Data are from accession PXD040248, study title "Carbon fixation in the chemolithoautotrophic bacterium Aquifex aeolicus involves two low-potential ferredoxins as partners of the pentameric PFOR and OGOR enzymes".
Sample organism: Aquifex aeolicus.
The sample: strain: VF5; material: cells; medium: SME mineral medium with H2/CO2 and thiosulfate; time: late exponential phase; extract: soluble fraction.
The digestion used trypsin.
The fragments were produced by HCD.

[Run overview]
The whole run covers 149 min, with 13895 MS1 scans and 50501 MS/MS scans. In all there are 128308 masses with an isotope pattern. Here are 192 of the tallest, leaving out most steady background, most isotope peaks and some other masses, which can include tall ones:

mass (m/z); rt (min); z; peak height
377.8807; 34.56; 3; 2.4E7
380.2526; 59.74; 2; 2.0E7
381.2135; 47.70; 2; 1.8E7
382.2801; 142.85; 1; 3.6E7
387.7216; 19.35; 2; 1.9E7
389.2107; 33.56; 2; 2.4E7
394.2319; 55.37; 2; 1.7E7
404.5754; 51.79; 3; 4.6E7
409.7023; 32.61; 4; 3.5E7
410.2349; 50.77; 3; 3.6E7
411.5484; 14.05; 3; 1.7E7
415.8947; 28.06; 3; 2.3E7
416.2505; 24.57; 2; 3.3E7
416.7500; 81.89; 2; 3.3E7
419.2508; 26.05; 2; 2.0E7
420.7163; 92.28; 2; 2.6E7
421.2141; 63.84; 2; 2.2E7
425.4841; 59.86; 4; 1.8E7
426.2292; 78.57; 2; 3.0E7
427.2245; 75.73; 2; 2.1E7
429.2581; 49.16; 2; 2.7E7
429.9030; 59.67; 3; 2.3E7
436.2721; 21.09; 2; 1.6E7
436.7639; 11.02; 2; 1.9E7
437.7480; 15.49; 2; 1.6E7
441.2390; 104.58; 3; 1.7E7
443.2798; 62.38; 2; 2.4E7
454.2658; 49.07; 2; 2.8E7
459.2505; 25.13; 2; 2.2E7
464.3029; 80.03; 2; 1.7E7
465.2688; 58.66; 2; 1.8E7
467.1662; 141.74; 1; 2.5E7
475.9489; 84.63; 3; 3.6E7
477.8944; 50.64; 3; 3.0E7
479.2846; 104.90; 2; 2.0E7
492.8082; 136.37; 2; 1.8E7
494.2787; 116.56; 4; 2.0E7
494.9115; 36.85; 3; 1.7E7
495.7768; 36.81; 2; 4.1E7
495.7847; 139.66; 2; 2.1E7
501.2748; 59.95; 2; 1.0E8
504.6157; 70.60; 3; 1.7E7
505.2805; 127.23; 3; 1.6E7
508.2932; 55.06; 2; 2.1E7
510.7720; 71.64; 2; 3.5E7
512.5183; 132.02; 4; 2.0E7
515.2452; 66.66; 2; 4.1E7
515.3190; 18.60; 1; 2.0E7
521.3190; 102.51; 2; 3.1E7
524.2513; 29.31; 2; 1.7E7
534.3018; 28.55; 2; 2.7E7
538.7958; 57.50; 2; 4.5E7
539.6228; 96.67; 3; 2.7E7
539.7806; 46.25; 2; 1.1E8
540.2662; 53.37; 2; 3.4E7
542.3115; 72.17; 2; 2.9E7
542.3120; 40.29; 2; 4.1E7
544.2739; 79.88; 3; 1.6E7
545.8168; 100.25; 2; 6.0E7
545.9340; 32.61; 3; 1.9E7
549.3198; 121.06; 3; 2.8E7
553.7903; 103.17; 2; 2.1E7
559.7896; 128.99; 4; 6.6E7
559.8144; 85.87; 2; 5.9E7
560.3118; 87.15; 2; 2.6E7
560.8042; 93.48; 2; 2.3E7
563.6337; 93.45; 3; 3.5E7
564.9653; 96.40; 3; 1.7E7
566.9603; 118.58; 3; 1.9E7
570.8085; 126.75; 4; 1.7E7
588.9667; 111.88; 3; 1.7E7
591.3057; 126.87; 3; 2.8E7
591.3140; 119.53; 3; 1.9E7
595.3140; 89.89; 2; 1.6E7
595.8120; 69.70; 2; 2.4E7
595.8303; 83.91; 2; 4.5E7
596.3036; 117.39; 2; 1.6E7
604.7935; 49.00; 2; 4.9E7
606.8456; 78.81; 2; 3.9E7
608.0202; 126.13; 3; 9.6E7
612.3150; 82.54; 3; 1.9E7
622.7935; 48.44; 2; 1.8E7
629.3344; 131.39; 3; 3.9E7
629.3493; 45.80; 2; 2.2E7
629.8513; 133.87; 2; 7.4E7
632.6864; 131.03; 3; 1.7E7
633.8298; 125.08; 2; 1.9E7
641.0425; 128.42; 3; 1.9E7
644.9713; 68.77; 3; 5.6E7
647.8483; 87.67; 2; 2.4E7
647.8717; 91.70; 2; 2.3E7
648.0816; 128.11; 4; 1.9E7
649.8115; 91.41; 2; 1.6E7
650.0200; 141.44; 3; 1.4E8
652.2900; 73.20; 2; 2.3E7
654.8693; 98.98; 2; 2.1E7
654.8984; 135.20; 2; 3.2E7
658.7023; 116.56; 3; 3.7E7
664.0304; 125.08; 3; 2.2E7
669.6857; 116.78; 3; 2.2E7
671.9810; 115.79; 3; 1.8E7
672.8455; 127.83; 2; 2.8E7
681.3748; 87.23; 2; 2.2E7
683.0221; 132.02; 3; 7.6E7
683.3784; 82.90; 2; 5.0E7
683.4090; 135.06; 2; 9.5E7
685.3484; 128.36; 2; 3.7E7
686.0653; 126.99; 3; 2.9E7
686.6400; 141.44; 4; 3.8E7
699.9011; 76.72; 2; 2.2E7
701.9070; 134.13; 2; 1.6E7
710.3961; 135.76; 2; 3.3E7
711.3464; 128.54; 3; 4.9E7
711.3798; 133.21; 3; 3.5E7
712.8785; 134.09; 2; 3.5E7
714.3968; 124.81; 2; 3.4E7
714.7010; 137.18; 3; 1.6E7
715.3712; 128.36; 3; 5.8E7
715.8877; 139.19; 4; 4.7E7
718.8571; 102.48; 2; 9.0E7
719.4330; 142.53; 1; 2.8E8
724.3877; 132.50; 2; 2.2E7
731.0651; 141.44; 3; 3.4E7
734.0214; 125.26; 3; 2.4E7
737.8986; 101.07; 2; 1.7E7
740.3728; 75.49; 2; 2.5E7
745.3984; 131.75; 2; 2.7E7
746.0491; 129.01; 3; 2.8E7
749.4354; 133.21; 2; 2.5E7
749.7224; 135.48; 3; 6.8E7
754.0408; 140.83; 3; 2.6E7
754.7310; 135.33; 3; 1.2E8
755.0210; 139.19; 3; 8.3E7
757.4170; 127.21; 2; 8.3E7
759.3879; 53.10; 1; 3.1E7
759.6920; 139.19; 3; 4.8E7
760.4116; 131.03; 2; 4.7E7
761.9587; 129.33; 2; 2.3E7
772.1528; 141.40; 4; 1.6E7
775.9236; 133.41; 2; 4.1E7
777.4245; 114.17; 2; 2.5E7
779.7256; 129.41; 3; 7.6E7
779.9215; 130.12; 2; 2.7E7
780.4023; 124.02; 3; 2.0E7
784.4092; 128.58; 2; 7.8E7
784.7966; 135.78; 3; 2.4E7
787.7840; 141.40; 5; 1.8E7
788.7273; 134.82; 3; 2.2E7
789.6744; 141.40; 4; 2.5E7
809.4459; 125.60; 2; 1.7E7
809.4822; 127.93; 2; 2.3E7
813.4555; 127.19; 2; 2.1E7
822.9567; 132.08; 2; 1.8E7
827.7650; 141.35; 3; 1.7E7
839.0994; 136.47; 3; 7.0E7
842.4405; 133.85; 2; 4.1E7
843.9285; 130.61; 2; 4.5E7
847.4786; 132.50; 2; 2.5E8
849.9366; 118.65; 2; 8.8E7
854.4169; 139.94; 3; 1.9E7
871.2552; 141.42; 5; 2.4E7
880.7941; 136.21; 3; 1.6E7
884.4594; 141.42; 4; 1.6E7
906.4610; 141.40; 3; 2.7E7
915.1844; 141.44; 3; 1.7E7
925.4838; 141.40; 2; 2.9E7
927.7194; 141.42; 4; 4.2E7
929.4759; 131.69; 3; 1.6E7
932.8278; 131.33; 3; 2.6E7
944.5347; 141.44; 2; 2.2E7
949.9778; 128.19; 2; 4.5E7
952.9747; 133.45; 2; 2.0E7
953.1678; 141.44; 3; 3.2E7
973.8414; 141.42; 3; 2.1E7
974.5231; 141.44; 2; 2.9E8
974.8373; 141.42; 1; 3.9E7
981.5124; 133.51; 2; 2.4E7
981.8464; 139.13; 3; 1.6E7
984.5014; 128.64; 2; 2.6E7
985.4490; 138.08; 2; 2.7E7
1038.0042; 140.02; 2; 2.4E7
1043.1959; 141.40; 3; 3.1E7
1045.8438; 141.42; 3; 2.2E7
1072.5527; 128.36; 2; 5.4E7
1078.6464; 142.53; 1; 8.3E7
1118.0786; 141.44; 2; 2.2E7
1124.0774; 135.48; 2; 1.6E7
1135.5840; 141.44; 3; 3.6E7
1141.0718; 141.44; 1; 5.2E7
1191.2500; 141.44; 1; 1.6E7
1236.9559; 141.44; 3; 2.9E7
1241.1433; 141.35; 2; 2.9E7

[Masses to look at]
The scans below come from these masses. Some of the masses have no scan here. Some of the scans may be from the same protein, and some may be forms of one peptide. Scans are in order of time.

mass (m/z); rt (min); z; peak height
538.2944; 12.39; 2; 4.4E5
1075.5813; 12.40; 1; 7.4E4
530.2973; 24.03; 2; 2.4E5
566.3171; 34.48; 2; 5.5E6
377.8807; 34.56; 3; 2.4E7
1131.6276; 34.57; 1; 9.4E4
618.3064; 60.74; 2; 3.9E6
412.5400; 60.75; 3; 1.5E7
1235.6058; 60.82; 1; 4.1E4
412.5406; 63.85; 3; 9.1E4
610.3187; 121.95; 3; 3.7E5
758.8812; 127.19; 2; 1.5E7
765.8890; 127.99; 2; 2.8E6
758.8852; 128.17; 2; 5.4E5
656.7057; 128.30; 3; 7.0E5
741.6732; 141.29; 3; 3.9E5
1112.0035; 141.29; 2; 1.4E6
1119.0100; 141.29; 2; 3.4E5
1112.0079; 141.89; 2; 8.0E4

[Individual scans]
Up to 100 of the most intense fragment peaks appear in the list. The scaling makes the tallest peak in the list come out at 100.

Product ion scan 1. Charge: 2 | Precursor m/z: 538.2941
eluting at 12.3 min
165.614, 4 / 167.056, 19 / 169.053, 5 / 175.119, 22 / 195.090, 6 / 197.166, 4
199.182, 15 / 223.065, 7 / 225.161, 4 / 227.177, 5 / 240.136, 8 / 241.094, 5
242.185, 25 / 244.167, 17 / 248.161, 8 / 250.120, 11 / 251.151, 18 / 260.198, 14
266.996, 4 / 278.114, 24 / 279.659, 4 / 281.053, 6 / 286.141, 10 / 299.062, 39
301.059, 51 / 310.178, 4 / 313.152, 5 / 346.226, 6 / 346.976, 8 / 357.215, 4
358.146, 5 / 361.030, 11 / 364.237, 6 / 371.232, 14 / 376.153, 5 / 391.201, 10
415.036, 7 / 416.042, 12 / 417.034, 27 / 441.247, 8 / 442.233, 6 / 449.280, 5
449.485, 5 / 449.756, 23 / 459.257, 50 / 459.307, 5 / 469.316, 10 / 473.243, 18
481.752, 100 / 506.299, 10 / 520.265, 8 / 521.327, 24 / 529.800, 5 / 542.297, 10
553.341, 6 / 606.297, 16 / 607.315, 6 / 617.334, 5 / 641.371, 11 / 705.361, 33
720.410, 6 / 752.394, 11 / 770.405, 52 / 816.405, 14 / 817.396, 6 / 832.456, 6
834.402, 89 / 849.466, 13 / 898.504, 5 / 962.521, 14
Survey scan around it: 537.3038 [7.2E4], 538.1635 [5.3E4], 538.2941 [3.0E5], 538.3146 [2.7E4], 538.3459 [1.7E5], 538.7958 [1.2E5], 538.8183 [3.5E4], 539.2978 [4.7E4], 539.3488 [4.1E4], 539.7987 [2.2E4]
Fragment assignments: {"y2 +TK": 248.161, "y4 +PN": 459.257, "y5 +M(ox)": 606.297, "y6 +V": 705.361, "y7 +E": 834.402, "y8 2+ +K": 481.752, "b2 +IK": 242.185, "b3 +E": 371.232, "b5 +VM(ox)": 617.334, "y4-H2O": 441.247, "y4-NH3": 442.233, "y5-CH4SO": 542.297, "y7-CH4SO": 770.405, "y8-CH4SO": 898.504, "y8-CH4SO 2+": 449.756, "y8-NH3 2+": 473.243, "b2-NH3": 225.161, "precursor-CH4SO 2+": 506.299, "int(PNT)": 313.152, "int(KEV)": 357.215, "int(EVM(ox)-H2O)": 358.146, "int(EVM(ox))": 376.153}
Hits:
#1 IKEVM(ox)PNTK	almost certain, 99%

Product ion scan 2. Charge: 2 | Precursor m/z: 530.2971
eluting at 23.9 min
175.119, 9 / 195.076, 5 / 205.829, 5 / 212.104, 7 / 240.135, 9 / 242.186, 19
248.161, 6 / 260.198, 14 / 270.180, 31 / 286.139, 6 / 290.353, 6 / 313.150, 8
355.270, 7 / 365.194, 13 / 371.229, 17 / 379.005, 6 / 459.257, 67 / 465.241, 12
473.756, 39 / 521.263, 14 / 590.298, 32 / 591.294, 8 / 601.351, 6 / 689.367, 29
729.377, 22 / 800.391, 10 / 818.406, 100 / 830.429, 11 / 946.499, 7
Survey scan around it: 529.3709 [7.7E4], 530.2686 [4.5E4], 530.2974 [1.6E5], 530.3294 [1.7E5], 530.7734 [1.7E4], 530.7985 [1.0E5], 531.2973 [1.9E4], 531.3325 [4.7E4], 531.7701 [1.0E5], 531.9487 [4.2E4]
Against scan 1, the neutral mass is about 15.99 Da lighter. Recurring here: that scan's b2, b3, y2 and y4. Shifted by that mass, divided by the ion's charge: that scan's y5 to 590.298, y6 to 689.367, y7 to 818.406, y8 2+ to 473.756.
Fragment assignments: {"y2 +TK": 248.161, "y4 +PN": 459.257, "y5 +M": 590.298, "y6 +V": 689.367, "y7 +E": 818.406, "y8 +K": 946.499, "y8 2+": 473.756, "b2 +IK": 242.186, "b3 +E": 371.229, "y7-H2O": 800.391, "y8-NH3 2+": 465.241, "int(PN)": 212.104, "int(PNT)": 313.150}
Hits:
#1 IKEVMPNTK	almost certain, 99%

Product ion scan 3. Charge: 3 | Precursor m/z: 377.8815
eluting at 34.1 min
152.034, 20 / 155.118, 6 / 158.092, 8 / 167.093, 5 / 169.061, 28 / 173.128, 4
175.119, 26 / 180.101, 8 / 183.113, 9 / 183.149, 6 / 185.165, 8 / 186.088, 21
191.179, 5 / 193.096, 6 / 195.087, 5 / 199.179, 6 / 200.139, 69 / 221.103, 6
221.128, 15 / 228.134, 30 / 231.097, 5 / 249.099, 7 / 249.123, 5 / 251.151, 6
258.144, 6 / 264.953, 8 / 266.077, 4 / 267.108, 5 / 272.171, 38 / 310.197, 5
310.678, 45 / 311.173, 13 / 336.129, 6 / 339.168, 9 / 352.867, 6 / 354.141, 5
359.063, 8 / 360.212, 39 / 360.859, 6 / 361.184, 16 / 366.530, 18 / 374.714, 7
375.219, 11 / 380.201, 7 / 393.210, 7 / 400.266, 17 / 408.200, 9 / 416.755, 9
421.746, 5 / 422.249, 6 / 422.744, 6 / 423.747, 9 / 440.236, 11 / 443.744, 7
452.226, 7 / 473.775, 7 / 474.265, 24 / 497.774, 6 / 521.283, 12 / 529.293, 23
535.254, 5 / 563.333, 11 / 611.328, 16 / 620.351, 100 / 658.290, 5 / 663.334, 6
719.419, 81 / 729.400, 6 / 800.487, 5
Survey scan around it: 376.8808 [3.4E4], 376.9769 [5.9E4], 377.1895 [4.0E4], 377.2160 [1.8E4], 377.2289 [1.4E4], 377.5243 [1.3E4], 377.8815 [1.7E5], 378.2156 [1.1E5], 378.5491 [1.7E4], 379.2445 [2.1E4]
Fragment assignments: {"y1 +R": 175.119, "y2 +P": 272.171, "y3 +K": 400.266, "y4 +Y": 563.333, "y5 +G": 620.351, "y5 2+": 310.678, "y6 +V": 719.419, "y6 2+": 360.212, "y7 2+ +I": 416.755, "y8 2+ +N": 473.775, "b2 +GQ": 186.088, "y9-NH3 2+": 529.293, "b2-NH3": 169.061, "a2": 158.092, "int(NI-CO)": 200.139, "int(NI)": 228.134}
Hits:
#1 GQNIVGYKPR	almost certain, 99%

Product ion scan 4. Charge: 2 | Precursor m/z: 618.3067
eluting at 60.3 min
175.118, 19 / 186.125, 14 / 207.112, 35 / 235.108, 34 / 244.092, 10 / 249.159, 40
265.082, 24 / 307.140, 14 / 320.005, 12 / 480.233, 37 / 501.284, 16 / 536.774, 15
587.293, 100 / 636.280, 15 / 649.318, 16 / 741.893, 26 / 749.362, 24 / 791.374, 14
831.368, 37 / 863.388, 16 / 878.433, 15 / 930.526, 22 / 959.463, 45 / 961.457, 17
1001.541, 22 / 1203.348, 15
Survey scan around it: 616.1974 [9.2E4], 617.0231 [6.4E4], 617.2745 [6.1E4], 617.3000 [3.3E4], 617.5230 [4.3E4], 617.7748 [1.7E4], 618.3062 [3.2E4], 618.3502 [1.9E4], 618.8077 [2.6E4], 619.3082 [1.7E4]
Fragment assignments: {"y1 +R": 175.118, "y4 +PWE": 587.293, "y6 +ED": 831.368, "y7 +K": 959.463, "y7 2+": 480.233, "y8 2+ +L": 536.774, "b5": 649.318, "a2": 249.159}
Hits:
#1 YLKEDPWER	almost certain, 99%

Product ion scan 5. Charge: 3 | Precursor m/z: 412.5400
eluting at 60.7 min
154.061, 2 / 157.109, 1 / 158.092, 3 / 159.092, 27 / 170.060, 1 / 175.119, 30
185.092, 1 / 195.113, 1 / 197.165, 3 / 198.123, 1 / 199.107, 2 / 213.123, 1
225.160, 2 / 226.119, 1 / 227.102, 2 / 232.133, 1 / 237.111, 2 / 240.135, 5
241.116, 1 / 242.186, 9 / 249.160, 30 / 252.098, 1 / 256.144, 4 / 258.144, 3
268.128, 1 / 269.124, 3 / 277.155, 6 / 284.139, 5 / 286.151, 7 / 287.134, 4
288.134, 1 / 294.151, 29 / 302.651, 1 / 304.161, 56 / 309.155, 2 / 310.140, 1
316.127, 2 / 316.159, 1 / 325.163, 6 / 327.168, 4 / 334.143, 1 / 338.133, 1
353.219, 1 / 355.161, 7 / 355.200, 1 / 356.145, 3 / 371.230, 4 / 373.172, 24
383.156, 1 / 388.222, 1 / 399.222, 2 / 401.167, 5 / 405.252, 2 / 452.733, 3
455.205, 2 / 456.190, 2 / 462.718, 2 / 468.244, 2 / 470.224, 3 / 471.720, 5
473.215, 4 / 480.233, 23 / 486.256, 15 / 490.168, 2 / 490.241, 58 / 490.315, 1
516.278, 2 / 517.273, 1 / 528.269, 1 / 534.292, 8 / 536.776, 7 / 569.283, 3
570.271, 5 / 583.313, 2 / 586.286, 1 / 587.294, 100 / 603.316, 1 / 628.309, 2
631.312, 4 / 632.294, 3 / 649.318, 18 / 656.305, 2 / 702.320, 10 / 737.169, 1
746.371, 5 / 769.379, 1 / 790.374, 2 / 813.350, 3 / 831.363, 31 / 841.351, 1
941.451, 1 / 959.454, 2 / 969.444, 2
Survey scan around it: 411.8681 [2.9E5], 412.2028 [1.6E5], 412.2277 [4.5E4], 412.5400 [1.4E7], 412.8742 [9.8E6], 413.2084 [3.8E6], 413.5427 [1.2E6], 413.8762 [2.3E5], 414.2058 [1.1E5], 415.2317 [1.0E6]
Same neutral mass as scan 4, in a different charge state and at about the same time. The peaks in common include that scan's b5, y1, y4, y6, y7, y7 2+ and y8 2+.
Fragment assignments: {"y1 +R": 175.119, "y2 +E": 304.161, "y3 +W": 490.241, "y4 +P": 587.294, "y4 2+": 294.151, "y5 +D": 702.320, "y6 +E": 831.363, "y7 +K": 959.454, "y7 2+": 480.233, "y8 2+ +L": 536.776, "b2 +YL": 277.155, "b3 +K": 405.252, "b4 +E": 534.292, "b5 +D": 649.318, "b5 2+": 325.163, "b6 +P": 746.371, "y1-H2O": 157.109, "y1-NH3": 158.092, "y2-H2O": 286.151, "y2-NH3": 287.134, "y3-NH3": 473.215, "y3-NH3 2+": 237.111, "y4-H2O": 569.283, "y4-NH3": 570.271, "y6-H2O": 813.350, "y7-H2O": 941.451, "y7-NH3 2+": 471.720, "b3-NH3": 388.222, "b4-H2O": 516.278, "b5-H2O": 631.312, "b5-NH3": 632.294, "b5-H2O 2+": 316.159, "a2": 249.160, "int(KE-H2O)": 240.135, "int(LK)": 242.186, "int(PW-CO)": 256.144, "int(KE)": 258.144, "int(PW)": 284.139, "int(WE-CO)": 288.134, "int(WE)": 316.127, "int(LKE-H2O)": 353.219, "int(KED-H2O)": 355.161, "int(LKE)": 371.230, "int(KED)": 373.172, "int(KEDP)": 470.224, "int(LKED)": 486.256, "immonium W": 159.092}
Hits:
#1 YLKEDPWER	almost certain, 99%

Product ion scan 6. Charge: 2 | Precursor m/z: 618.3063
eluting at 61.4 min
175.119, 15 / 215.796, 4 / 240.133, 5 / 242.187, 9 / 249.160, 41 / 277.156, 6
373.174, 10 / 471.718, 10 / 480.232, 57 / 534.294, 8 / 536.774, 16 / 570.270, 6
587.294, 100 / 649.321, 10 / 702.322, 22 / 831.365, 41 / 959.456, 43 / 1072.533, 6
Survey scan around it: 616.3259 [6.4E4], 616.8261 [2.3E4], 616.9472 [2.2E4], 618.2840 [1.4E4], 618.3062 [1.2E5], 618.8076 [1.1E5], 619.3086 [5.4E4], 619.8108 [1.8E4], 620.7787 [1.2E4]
Same neutral mass as scan 5, at another charge. The peaks in common include scan 5's b5, y1, y4, y5, y6, y7, y7 2+ and y8 2+.
Fragment assignments: {"y1 +R": 175.119, "y4 +PWE": 587.294, "y5 +D": 702.322, "y6 +E": 831.365, "y7 +K": 959.456, "y7 2+": 480.232, "y8 +L": 1072.533, "y8 2+": 536.774, "b2 +YL": 277.156, "b4 +KE": 534.294, "b5 +D": 649.321, "y4-NH3": 570.270, "y7-NH3 2+": 471.718, "a2": 249.160, "int(LK)": 242.187, "int(KED)": 373.174}
Hits:
#1 YLKEDPWER	almost certain, 99%

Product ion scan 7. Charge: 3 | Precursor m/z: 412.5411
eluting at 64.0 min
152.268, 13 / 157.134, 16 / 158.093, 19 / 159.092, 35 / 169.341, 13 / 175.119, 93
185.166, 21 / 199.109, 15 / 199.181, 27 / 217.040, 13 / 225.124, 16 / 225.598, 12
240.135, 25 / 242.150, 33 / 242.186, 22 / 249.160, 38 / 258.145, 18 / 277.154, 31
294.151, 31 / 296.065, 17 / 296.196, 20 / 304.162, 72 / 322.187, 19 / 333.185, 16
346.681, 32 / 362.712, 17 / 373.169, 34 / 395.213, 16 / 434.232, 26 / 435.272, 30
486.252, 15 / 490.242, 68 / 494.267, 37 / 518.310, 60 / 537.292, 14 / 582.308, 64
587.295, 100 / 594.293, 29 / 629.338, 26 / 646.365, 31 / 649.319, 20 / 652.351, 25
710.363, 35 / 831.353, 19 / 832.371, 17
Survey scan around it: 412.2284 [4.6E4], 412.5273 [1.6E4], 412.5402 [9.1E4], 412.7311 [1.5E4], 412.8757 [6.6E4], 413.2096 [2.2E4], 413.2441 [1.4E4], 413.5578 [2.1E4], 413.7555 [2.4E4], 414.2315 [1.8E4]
Same neutral mass as scan 4, at another charge, but 4 min later. Shared peaks include that scan's b5, y1 and y4.
Fragment assignments: {"y1 +R": 175.119, "y2 +E": 304.162, "y3 +W": 490.242, "y4 +P": 587.295, "y4 2+": 294.151, "b2 +YL": 277.154, "b5 +KED": 649.319, "y1-NH3": 158.093, "a2": 249.160, "int(KED)": 373.169, "int(LKED)": 486.252, "immonium W": 159.092}
Hits:
#1 YLKEDPWER	almost certain, 99%

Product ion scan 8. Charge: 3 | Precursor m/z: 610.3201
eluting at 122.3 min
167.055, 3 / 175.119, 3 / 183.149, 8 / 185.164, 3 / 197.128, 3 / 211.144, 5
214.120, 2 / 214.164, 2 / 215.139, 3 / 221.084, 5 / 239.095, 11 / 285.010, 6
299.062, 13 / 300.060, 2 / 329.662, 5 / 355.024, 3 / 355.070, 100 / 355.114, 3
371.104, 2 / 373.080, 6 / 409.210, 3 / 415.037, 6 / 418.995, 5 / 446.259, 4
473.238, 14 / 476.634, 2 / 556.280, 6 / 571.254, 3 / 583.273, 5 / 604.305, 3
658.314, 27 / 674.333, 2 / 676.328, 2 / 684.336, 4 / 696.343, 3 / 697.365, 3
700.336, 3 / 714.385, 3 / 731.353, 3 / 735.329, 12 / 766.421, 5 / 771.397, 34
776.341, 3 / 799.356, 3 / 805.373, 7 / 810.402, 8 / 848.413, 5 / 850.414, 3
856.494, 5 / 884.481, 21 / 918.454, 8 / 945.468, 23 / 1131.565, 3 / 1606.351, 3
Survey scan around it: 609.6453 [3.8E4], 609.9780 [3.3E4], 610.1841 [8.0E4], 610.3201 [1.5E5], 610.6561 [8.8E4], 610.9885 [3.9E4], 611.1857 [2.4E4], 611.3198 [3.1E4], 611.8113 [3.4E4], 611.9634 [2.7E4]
Fragment assignments: {"y4": 446.259, "y6 +C(cam)E": 735.329, "y7 +L": 848.413, "y8 +P": 945.468, "y8 2+": 473.238, "b5": 658.314, "b5 2+": 329.662, "b6 +L": 771.397, "b7 +L": 884.481, "int(PLC(cam)EA)": 571.254, "int(PLC(cam)EAL)": 684.336}
Hits:
#1 (cam)-VRTEDLLPLC(cam)EALDK	less likely, 20%
#2 VRTED(cam)LLPLC(cam)EALDK	less likely, 10%
#3 VRTE(cam)DLLPLC(cam)EALDK	less likely, 5%

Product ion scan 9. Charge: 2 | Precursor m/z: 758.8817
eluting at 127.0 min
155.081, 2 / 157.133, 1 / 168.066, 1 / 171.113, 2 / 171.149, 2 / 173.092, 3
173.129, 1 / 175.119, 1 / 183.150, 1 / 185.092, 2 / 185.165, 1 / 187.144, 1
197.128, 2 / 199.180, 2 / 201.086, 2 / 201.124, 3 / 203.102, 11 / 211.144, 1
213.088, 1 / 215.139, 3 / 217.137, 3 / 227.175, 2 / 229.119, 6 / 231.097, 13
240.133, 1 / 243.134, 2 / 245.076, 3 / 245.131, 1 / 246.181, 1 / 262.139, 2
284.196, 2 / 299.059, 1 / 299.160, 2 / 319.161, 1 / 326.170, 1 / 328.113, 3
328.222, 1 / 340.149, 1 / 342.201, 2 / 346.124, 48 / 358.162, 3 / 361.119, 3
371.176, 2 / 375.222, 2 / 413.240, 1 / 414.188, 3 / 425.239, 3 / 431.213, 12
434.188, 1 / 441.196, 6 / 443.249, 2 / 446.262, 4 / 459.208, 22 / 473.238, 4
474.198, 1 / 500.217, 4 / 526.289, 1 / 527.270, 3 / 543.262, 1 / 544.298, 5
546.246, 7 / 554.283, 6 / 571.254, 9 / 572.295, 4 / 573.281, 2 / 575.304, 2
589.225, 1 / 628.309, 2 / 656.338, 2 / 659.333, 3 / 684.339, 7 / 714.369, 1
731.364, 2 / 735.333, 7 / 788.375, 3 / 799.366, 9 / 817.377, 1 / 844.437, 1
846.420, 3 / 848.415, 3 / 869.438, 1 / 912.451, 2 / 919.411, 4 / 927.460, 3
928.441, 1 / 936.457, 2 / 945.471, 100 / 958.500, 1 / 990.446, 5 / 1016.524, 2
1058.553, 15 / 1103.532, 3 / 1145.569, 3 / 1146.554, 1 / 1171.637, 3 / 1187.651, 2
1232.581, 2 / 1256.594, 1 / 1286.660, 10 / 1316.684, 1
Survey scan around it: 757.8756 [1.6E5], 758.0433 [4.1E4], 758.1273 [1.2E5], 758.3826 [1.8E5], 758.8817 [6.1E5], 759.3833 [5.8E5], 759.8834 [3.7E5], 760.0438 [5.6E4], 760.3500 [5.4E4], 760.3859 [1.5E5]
Fragment assignments: {"y2 +DK": 262.139, "y3 +L": 375.222, "y4 +A": 446.262, "y5 +E": 575.304, "y6 +C(cam)": 735.333, "y7 +L": 848.415, "y8 +P": 945.471, "y8 2+": 473.238, "y9 +L": 1058.553, "y10 +L": 1171.637, "y11 +D": 1286.660, "b2 +TE": 231.097, "b3 +D": 346.124, "b4 +L": 459.208, "b5 +L": 572.295, "y8-H2O": 927.460, "y8-NH3": 928.441, "b2-H2O": 213.088, "b3-H2O": 328.113, "b4-H2O": 441.196, "b5-H2O": 554.283, "a2": 203.102, "a4": 431.213, "a5": 544.298, "int(EA-CO)": 173.092, "int(LP-CO)": 183.150, "int(LL-CO)": 199.180, "int(EA)": 201.086, "int(DL-CO)": 201.124, "int(LP)": 211.144, "int(LL)": 227.175, "int(DL)": 229.119, "int(ED)": 245.076, "int(EDL-H2O)": 340.149, "int(DLL)": 342.201, "int(EDL)": 358.162, "int(C(cam)EA)": 361.119, "int(PLC(cam))": 371.176, "int(LC(cam)EA)": 474.198, "int(PLC(cam)E)": 500.217, "int(PLC(cam)EA)": 571.254, "int(PLC(cam)EAL)": 684.339}
Hits:
#1 TEDLLPLC(cam)EALDK	almost certain, 99%
Likely co-fragmented peptide: AVLELAMEIPNC(cam)R (2+, m/z 758.39): b2 171.113, y1 175.119, b3 284.196, b4 413.240, y4 546.246, y5 659.333, y6 788.375, y7 919.411, y8 990.446, y9 1103.532, y10 1232.581

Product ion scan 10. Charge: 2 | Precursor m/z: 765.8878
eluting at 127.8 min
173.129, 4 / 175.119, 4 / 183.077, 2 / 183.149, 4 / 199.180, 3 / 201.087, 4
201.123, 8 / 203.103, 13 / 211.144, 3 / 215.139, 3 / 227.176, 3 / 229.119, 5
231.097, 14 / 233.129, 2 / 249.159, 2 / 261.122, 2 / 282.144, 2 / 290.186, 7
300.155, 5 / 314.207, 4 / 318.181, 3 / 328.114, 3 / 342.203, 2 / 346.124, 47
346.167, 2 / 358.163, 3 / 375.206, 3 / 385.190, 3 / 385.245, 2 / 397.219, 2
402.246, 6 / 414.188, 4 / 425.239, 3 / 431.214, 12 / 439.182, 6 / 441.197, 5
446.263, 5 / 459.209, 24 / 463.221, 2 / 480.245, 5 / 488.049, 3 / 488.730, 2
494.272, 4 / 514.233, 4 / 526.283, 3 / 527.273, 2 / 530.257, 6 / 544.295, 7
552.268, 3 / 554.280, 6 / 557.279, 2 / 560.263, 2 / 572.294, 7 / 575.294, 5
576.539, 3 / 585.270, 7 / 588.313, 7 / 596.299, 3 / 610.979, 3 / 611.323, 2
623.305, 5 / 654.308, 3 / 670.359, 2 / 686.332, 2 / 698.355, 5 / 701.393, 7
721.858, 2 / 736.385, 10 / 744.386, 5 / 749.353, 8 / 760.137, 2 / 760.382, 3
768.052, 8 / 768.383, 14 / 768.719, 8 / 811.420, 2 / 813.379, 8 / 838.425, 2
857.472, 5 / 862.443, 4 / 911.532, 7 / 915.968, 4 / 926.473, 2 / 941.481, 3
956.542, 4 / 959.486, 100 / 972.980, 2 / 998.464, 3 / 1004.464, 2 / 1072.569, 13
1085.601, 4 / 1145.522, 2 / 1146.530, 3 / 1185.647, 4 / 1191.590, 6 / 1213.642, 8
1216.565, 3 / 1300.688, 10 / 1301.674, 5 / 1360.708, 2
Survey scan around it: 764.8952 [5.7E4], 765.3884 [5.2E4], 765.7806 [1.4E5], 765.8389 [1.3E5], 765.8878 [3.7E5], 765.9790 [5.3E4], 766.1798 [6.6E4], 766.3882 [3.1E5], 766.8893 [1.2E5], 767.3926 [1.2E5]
Compared with scan 9, this peptide measures about 14.01 Da heavier. Shared peaks include that scan's b2, b3, b4, b5, y4 and y5. Moved by the same mass, divided by the ion's charge: that scan's y6 to 749.353, y7 to 862.443, y8 to 959.486, y8 2+ to 480.245, y9 to 1072.569.
Fragment assignments: {"y4": 446.263, "y5 +E": 575.294, "y6 +C(pam)": 749.353, "y7 +L": 862.443, "y8 +P": 959.486, "y8 2+": 480.245, "y9 +L": 1072.569, "y10 +L": 1185.647, "y11 +D": 1300.688, "b2 +TE": 231.097, "b3 +D": 346.124, "b4 +L": 459.209, "b5 +L": 572.294, "y8-H2O": 941.481, "b3-H2O": 328.114, "b4-H2O": 441.197, "b5-H2O": 554.280, "a2": 203.103, "a4": 431.214, "a5": 544.295, "int(EA-H2O)": 183.077, "int(LP-CO)": 183.149, "int(LL-CO)": 199.180, "int(EA)": 201.087, "int(DL-CO)": 201.123, "int(LP)": 211.144, "int(LL)": 227.176, "int(DL)": 229.119, "int(ALD)": 300.155, "int(DLL)": 342.203, "int(EDL)": 358.163, "int(PLC(pam))": 385.190, "int(PLC(pam)E)": 514.233, "int(PLC(pam)EA)": 585.270, "int(PLC(pam)EAL)": 698.355}
Hits:
#1 TEDLLPLC(pam)EALDK	highly likely, 90%

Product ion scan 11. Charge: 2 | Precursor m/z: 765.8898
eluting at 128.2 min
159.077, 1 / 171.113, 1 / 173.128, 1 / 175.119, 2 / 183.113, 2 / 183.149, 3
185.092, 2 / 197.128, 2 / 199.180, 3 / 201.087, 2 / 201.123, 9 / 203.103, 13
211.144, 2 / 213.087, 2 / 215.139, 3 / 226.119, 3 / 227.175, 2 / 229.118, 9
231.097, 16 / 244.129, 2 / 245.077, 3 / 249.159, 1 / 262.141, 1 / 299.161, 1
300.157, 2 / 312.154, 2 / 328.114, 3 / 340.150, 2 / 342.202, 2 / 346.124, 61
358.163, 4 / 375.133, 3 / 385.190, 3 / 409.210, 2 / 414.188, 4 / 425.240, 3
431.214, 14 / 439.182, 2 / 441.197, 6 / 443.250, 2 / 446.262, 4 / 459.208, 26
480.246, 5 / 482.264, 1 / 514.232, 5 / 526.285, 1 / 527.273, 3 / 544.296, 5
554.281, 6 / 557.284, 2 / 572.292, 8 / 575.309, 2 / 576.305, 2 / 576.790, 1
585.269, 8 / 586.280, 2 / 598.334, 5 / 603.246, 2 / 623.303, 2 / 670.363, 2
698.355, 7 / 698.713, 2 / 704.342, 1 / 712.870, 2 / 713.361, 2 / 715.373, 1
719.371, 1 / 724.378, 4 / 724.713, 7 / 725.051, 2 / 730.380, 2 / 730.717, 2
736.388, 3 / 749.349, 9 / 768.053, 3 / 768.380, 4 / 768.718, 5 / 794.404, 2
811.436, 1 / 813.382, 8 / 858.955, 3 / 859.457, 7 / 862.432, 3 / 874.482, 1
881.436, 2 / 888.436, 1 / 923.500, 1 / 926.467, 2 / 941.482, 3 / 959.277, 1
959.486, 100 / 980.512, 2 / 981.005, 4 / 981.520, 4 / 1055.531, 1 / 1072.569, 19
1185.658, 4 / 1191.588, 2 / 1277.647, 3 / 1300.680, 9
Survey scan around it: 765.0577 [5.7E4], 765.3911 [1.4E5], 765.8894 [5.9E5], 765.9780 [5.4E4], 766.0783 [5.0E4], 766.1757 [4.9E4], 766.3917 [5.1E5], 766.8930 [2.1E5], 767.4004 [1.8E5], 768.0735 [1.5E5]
The same precursor as scan 10 and at about the same time. Shared peaks include that scan's y4, y6, y7, y8, y8 2+, y9, y10 and y11.
Fragment assignments: {"y2 +DK": 262.141, "y4 +AL": 446.262, "y5 +E": 575.309, "y6 +C(pam)": 749.349, "y7 +L": 862.432, "y8 +P": 959.486, "y8 2+": 480.246, "y9 +L": 1072.569, "y10 +L": 1185.658, "y11 +D": 1300.680, "b2 +TE": 231.097, "b3 +D": 346.124, "b4 +L": 459.208, "b5 +L": 572.292, "y2-H2O": 244.129, "y8-H2O": 941.482, "b2-H2O": 213.087, "b3-H2O": 328.114, "b4-H2O": 441.197, "b5-H2O": 554.281, "a2": 203.103, "a4": 431.214, "a5": 544.296, "int(LP-CO)": 183.149, "int(LL-CO)": 199.180, "int(EA)": 201.087, "int(DL-CO)": 201.123, "int(LP)": 211.144, "int(LL)": 227.175, "int(DL)": 229.118, "int(ED)": 245.077, "int(ALD)": 300.157, "int(EDL-H2O)": 340.150, "int(DLL)": 342.202, "int(EDL)": 358.163, "int(C(pam)EA)": 375.133, "int(PLC(pam))": 385.190, "int(PLC(pam)E)": 514.232, "int(PLC(pam)EA)": 585.269, "int(PLC(pam)EAL)": 698.355}
Hits:
#1 TEDLLPLC(pam)EALDK	highly likely, 90%

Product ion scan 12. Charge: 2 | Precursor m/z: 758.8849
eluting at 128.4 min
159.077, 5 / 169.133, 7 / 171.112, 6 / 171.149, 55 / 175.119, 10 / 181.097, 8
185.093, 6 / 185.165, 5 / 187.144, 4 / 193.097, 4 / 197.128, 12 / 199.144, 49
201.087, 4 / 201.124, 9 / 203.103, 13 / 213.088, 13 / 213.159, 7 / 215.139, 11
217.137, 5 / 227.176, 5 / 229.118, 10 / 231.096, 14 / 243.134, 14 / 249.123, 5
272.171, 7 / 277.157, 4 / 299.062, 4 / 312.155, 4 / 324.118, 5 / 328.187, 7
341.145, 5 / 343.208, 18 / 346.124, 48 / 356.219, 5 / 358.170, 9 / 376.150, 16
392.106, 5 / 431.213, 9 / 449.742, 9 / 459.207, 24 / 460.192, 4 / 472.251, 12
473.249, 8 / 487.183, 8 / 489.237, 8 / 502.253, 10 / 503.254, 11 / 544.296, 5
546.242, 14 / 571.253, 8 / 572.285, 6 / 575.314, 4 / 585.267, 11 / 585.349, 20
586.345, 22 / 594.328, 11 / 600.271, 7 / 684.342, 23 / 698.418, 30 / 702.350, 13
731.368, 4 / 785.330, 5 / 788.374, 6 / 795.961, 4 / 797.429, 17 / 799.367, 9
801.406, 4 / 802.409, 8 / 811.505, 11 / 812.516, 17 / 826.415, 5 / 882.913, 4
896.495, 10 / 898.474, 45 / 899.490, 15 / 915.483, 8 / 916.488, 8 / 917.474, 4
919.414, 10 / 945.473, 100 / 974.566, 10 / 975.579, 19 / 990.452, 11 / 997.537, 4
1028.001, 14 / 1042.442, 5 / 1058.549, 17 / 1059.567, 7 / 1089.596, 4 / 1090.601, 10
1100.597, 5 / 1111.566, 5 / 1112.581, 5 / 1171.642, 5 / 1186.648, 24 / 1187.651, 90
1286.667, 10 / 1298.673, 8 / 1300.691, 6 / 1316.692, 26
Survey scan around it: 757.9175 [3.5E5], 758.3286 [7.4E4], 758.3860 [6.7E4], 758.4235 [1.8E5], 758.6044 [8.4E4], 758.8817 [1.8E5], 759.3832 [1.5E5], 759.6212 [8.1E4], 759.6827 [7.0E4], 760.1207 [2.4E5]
The same precursor as scan 9. The peaks in common include scan 9's b3, b4, b5, y5, y8, y9, y10 and y11.
Fragment assignments: {"y5": 575.314, "y8 +PLC(cam)": 945.473, "y9 +L": 1058.549, "y10 +L": 1171.642, "y11 +D": 1286.667, "b2 +TE": 231.096, "b3 +D": 346.124, "b4 +L": 459.207, "b5 +L": 572.285, "b2-H2O": 213.088, "a2": 203.103, "a4": 431.213, "a5": 544.296}
Hits:
#1 TEDLLPLC(cam)EALDK	highly likely, 90%
Likely co-fragmented peptide: VVEPDYLLLEAPR (2+, m/z 757.42): y1 175.119, b2 199.144, y2 272.171, b3 328.187, y3 343.208, y4 472.251, y6 698.418, y7 811.505, y8 974.566, y9 1089.596, y10 1186.648

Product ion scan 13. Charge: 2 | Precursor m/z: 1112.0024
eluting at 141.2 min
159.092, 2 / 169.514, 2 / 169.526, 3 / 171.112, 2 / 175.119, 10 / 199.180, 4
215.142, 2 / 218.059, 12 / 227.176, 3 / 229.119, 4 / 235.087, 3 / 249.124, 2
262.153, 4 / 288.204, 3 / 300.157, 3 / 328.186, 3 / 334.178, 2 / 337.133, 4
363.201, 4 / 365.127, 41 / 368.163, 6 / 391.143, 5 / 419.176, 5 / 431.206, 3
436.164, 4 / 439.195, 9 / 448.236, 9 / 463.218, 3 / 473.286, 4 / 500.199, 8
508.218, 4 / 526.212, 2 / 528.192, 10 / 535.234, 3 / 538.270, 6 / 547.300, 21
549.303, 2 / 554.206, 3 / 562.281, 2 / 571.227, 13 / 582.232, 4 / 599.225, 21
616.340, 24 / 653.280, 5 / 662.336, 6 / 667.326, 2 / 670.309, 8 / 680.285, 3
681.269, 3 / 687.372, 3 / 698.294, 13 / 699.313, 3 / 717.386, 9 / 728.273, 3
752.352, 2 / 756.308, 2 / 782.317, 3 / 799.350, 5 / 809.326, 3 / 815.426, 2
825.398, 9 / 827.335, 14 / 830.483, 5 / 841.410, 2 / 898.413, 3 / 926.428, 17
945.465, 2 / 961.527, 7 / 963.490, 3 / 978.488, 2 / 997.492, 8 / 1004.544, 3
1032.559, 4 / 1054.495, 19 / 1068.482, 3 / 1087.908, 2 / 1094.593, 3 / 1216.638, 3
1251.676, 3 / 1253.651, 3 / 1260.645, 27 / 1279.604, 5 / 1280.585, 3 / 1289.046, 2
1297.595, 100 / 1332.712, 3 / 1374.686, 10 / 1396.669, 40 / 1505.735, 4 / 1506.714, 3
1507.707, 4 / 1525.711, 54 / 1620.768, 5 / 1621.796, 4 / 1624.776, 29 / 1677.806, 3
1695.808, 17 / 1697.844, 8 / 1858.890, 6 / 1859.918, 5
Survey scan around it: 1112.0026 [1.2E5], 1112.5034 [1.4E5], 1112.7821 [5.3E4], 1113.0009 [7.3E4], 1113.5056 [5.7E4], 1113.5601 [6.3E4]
Fragment assignments: {"y1 +R": 175.119, "y2 +L": 288.204, "y3 +C(cam)": 448.236, "y4 +V": 547.300, "y5 +D": 662.336, "y6 +Y": 825.398, "y7 +T": 926.428, "y8 +A": 997.492, "y9 +G": 1054.495, "y11 +WG": 1297.595, "y12 +V": 1396.669, "y13 +E": 1525.711, "y14 +V": 1624.776, "y15 +A": 1695.808, "y16 +Y": 1858.890, "b2 +C(cam)G": 218.059, "b3 +F": 365.127, "b4 +Y": 528.192, "b5 +A": 599.225, "b6 +V": 698.294, "b7 +E": 827.335, "y3-NH3": 431.206, "y11-H2O": 1279.604, "y11-NH3": 1280.585, "y13-H2O": 1507.707, "y15-H2O": 1677.806, "b6-H2O": 680.285, "b7-H2O": 809.326, "a3": 337.133, "a4": 500.199, "int(AV)": 171.112, "int(VE)": 229.119, "int(AVE)": 300.157, "int(VEV)": 328.186, "int(YAV)": 334.178, "int(GFY)": 368.163, "int(GFYA)": 439.195, "int(YAVE)": 463.218, "immonium W": 159.092}
Hits:
#1 C(cam)GFYAVEVWGGATYDVC(cam)LR	almost certain, 99%

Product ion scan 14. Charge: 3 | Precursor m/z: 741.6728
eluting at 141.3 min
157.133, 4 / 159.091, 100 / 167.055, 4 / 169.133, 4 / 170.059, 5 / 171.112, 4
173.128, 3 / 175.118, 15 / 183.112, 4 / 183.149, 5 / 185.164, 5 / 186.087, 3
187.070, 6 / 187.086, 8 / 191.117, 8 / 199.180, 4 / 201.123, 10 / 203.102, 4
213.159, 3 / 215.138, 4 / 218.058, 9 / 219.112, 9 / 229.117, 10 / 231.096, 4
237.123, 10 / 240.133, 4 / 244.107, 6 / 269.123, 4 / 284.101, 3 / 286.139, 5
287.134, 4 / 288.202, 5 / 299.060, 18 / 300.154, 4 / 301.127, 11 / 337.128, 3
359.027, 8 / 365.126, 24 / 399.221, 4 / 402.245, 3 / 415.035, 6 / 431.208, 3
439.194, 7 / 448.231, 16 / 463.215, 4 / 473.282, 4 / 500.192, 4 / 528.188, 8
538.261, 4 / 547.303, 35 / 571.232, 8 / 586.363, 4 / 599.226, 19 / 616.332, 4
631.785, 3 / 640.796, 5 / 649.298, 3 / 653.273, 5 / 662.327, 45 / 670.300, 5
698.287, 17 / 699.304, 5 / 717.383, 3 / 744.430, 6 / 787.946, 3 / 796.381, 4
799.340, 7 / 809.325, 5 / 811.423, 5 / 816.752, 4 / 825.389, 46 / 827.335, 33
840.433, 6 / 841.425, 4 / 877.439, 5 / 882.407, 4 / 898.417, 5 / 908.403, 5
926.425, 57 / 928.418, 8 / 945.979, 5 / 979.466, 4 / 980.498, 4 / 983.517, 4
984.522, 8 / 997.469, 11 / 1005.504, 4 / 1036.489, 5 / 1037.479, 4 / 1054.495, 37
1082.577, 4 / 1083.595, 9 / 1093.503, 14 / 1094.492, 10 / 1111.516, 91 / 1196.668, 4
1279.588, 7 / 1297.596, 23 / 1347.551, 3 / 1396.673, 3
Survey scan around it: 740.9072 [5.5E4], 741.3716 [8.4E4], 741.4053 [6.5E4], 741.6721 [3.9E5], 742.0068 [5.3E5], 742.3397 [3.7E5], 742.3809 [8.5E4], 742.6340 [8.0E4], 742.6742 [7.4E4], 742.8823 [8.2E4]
The same neutral mass as scan 13, at another charge and at about the same time. Recurring here: scan 13's y2, y3, y4, y5, y6, y9, y11 and y12.
Fragment assignments: {"y1 +R": 175.118, "y2 +L": 288.202, "y3 +C(cam)": 448.231, "y4 +V": 547.303, "y5 +D": 662.327, "y6 +Y": 825.389, "y8 +AT": 997.469, "y9 +G": 1054.495, "y10 +G": 1111.516, "y11 +W": 1297.596, "y11 2+": 649.298, "y12 +V": 1396.673, "b2 +C(cam)G": 218.058, "b3 +F": 365.126, "b4 +Y": 528.188, "b5 +A": 599.226, "b6 +V": 698.287, "b7 +E": 827.335, "y3-NH3": 431.208, "y8-H2O": 979.466, "y9-H2O": 1036.489, "y10-H2O": 1093.503, "y11-H2O": 1279.588, "b7-H2O": 809.325, "a3": 337.128, "a4": 500.192, "a5": 571.232, "a6": 670.300, "a7": 799.340, "int(AV)": 171.112, "int(GGA)": 186.087, "int(VE-CO)": 201.123, "int(VE)": 229.117, "int(WG)": 244.107, "int(GGAT)": 287.134, "int(AVE)": 300.154, "int(WGG)": 301.127, "int(AVEV)": 399.221, "int(GFYA)": 439.194, "int(YAVE)": 463.215, "immonium W": 159.091}
Hits:
#1 C(cam)GFYAVEVWGGATYDVC(cam)LR	almost certain, 99%

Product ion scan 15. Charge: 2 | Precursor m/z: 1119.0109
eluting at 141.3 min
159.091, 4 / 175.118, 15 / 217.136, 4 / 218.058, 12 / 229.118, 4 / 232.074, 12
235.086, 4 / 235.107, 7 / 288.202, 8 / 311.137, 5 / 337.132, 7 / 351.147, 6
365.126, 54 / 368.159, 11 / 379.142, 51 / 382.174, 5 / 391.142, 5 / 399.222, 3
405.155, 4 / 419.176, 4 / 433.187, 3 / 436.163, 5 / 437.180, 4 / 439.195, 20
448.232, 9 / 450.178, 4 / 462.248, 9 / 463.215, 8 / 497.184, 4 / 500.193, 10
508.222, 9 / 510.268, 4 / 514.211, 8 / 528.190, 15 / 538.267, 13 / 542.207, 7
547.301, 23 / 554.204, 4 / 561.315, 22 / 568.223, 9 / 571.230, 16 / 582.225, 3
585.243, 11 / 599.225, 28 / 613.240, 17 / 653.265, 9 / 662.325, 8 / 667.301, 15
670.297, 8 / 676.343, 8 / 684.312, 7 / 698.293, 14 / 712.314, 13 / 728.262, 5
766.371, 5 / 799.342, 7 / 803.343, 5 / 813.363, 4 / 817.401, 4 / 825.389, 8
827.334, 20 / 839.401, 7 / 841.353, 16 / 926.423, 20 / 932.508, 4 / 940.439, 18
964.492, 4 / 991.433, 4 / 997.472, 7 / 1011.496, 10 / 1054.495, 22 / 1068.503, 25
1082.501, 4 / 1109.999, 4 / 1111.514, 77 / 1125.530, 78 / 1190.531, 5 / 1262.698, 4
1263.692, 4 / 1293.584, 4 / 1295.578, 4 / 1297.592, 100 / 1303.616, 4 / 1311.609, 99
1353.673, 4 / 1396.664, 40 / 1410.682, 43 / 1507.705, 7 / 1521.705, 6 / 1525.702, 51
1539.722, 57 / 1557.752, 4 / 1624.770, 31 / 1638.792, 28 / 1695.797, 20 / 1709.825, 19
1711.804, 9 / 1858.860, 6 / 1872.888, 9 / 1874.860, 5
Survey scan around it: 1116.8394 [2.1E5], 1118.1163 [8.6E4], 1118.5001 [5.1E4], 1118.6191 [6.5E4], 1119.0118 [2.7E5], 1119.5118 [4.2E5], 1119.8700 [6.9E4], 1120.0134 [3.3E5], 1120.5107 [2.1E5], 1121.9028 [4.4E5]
Fragment assignments: nothing assigned
Hits: no peptide assigned

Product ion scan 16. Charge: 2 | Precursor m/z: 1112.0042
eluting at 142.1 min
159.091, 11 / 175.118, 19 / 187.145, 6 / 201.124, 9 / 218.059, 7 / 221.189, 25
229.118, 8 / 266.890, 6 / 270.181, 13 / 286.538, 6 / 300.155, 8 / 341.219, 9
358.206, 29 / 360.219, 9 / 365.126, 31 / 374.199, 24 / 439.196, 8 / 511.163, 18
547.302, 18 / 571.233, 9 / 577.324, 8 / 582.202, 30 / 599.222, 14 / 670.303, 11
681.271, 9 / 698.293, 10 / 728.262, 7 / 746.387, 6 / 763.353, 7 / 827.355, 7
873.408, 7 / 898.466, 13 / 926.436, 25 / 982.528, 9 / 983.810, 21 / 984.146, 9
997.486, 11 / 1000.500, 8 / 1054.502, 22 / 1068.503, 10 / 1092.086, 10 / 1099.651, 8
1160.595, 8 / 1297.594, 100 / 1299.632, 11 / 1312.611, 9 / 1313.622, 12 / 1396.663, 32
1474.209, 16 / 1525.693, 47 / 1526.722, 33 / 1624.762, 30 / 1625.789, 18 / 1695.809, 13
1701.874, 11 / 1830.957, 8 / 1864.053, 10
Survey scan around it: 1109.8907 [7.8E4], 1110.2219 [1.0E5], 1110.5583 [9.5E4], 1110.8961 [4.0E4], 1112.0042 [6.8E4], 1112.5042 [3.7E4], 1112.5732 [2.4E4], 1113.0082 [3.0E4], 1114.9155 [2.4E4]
Same neutral mass as scan 14, at another charge. Recurring here: scan 14's b5, b6, y1, y4, y8, y9, y11 and y12.
Fragment assignments: {"y1 +R": 175.118, "y4 +VC(cam)L": 547.302, "y7 +TYD": 926.436, "y8 +A": 997.486, "y9 +G": 1054.502, "y11 +WG": 1297.594, "y12 +V": 1396.663, "y13 +E": 1525.693, "y13 2+": 763.353, "y14 +V": 1624.762, "y15 +A": 1695.809, "b2 +C(cam)G": 218.059, "b3 +F": 365.126, "b5 +YA": 599.222, "b6 +V": 698.293, "b7 +E": 827.355, "a5": 571.233, "a6": 670.303, "int(VE-CO)": 201.124, "int(VE)": 229.118, "int(AVE)": 300.155, "int(GFYA)": 439.196, "immonium W": 159.091}
Hits:
#1 C(cam)GFYAVEVWGGATYDVC(cam)LR	almost certain, 99%

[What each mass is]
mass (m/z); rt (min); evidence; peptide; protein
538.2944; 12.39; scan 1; IKEVM(ox)PNTK; pycA
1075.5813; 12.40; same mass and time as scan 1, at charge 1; IKEVM(ox)PNTK; pycA
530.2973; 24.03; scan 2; IKEVMPNTK; pycA
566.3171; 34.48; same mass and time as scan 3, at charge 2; GQNIVGYKPR; pycA
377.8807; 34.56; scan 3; GQNIVGYKPR; pycA
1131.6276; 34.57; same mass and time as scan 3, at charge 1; GQNIVGYKPR; pycA
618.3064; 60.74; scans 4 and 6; YLKEDPWER; pycA
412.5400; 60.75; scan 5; YLKEDPWER; pycA
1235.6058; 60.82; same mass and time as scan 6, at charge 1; YLKEDPWER; pycA
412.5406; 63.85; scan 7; YLKEDPWER; pycA
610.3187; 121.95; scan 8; (cam)-VRTEDLLPLC(cam)EALDK (only a guess); pycA, if the peptide is right
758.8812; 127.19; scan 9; TEDLLPLC(cam)EALDK; pycA
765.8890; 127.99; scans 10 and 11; TEDLLPLC(pam)EALDK; pycA
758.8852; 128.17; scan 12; TEDLLPLC(cam)EALDK; pycA
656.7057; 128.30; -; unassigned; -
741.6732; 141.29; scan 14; C(cam)GFYAVEVWGGATYDVC(cam)LR; pycA
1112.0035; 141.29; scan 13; C(cam)GFYAVEVWGGATYDVC(cam)LR; pycA
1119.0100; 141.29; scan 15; unassigned; -
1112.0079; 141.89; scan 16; C(cam)GFYAVEVWGGATYDVC(cam)LR; pycA

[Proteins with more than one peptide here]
- Scans 1, 2, 3, 4, 5, 6, 7, 9, 10, 11, 12, 13, 14 and 16: 5 peptides of Pyruvate carboxylase c-terminal domain (pycA, O67484). These scans cover residues 48-88, 92-100 and 107-116 of its 655 residues. Scan 8 may belong here too.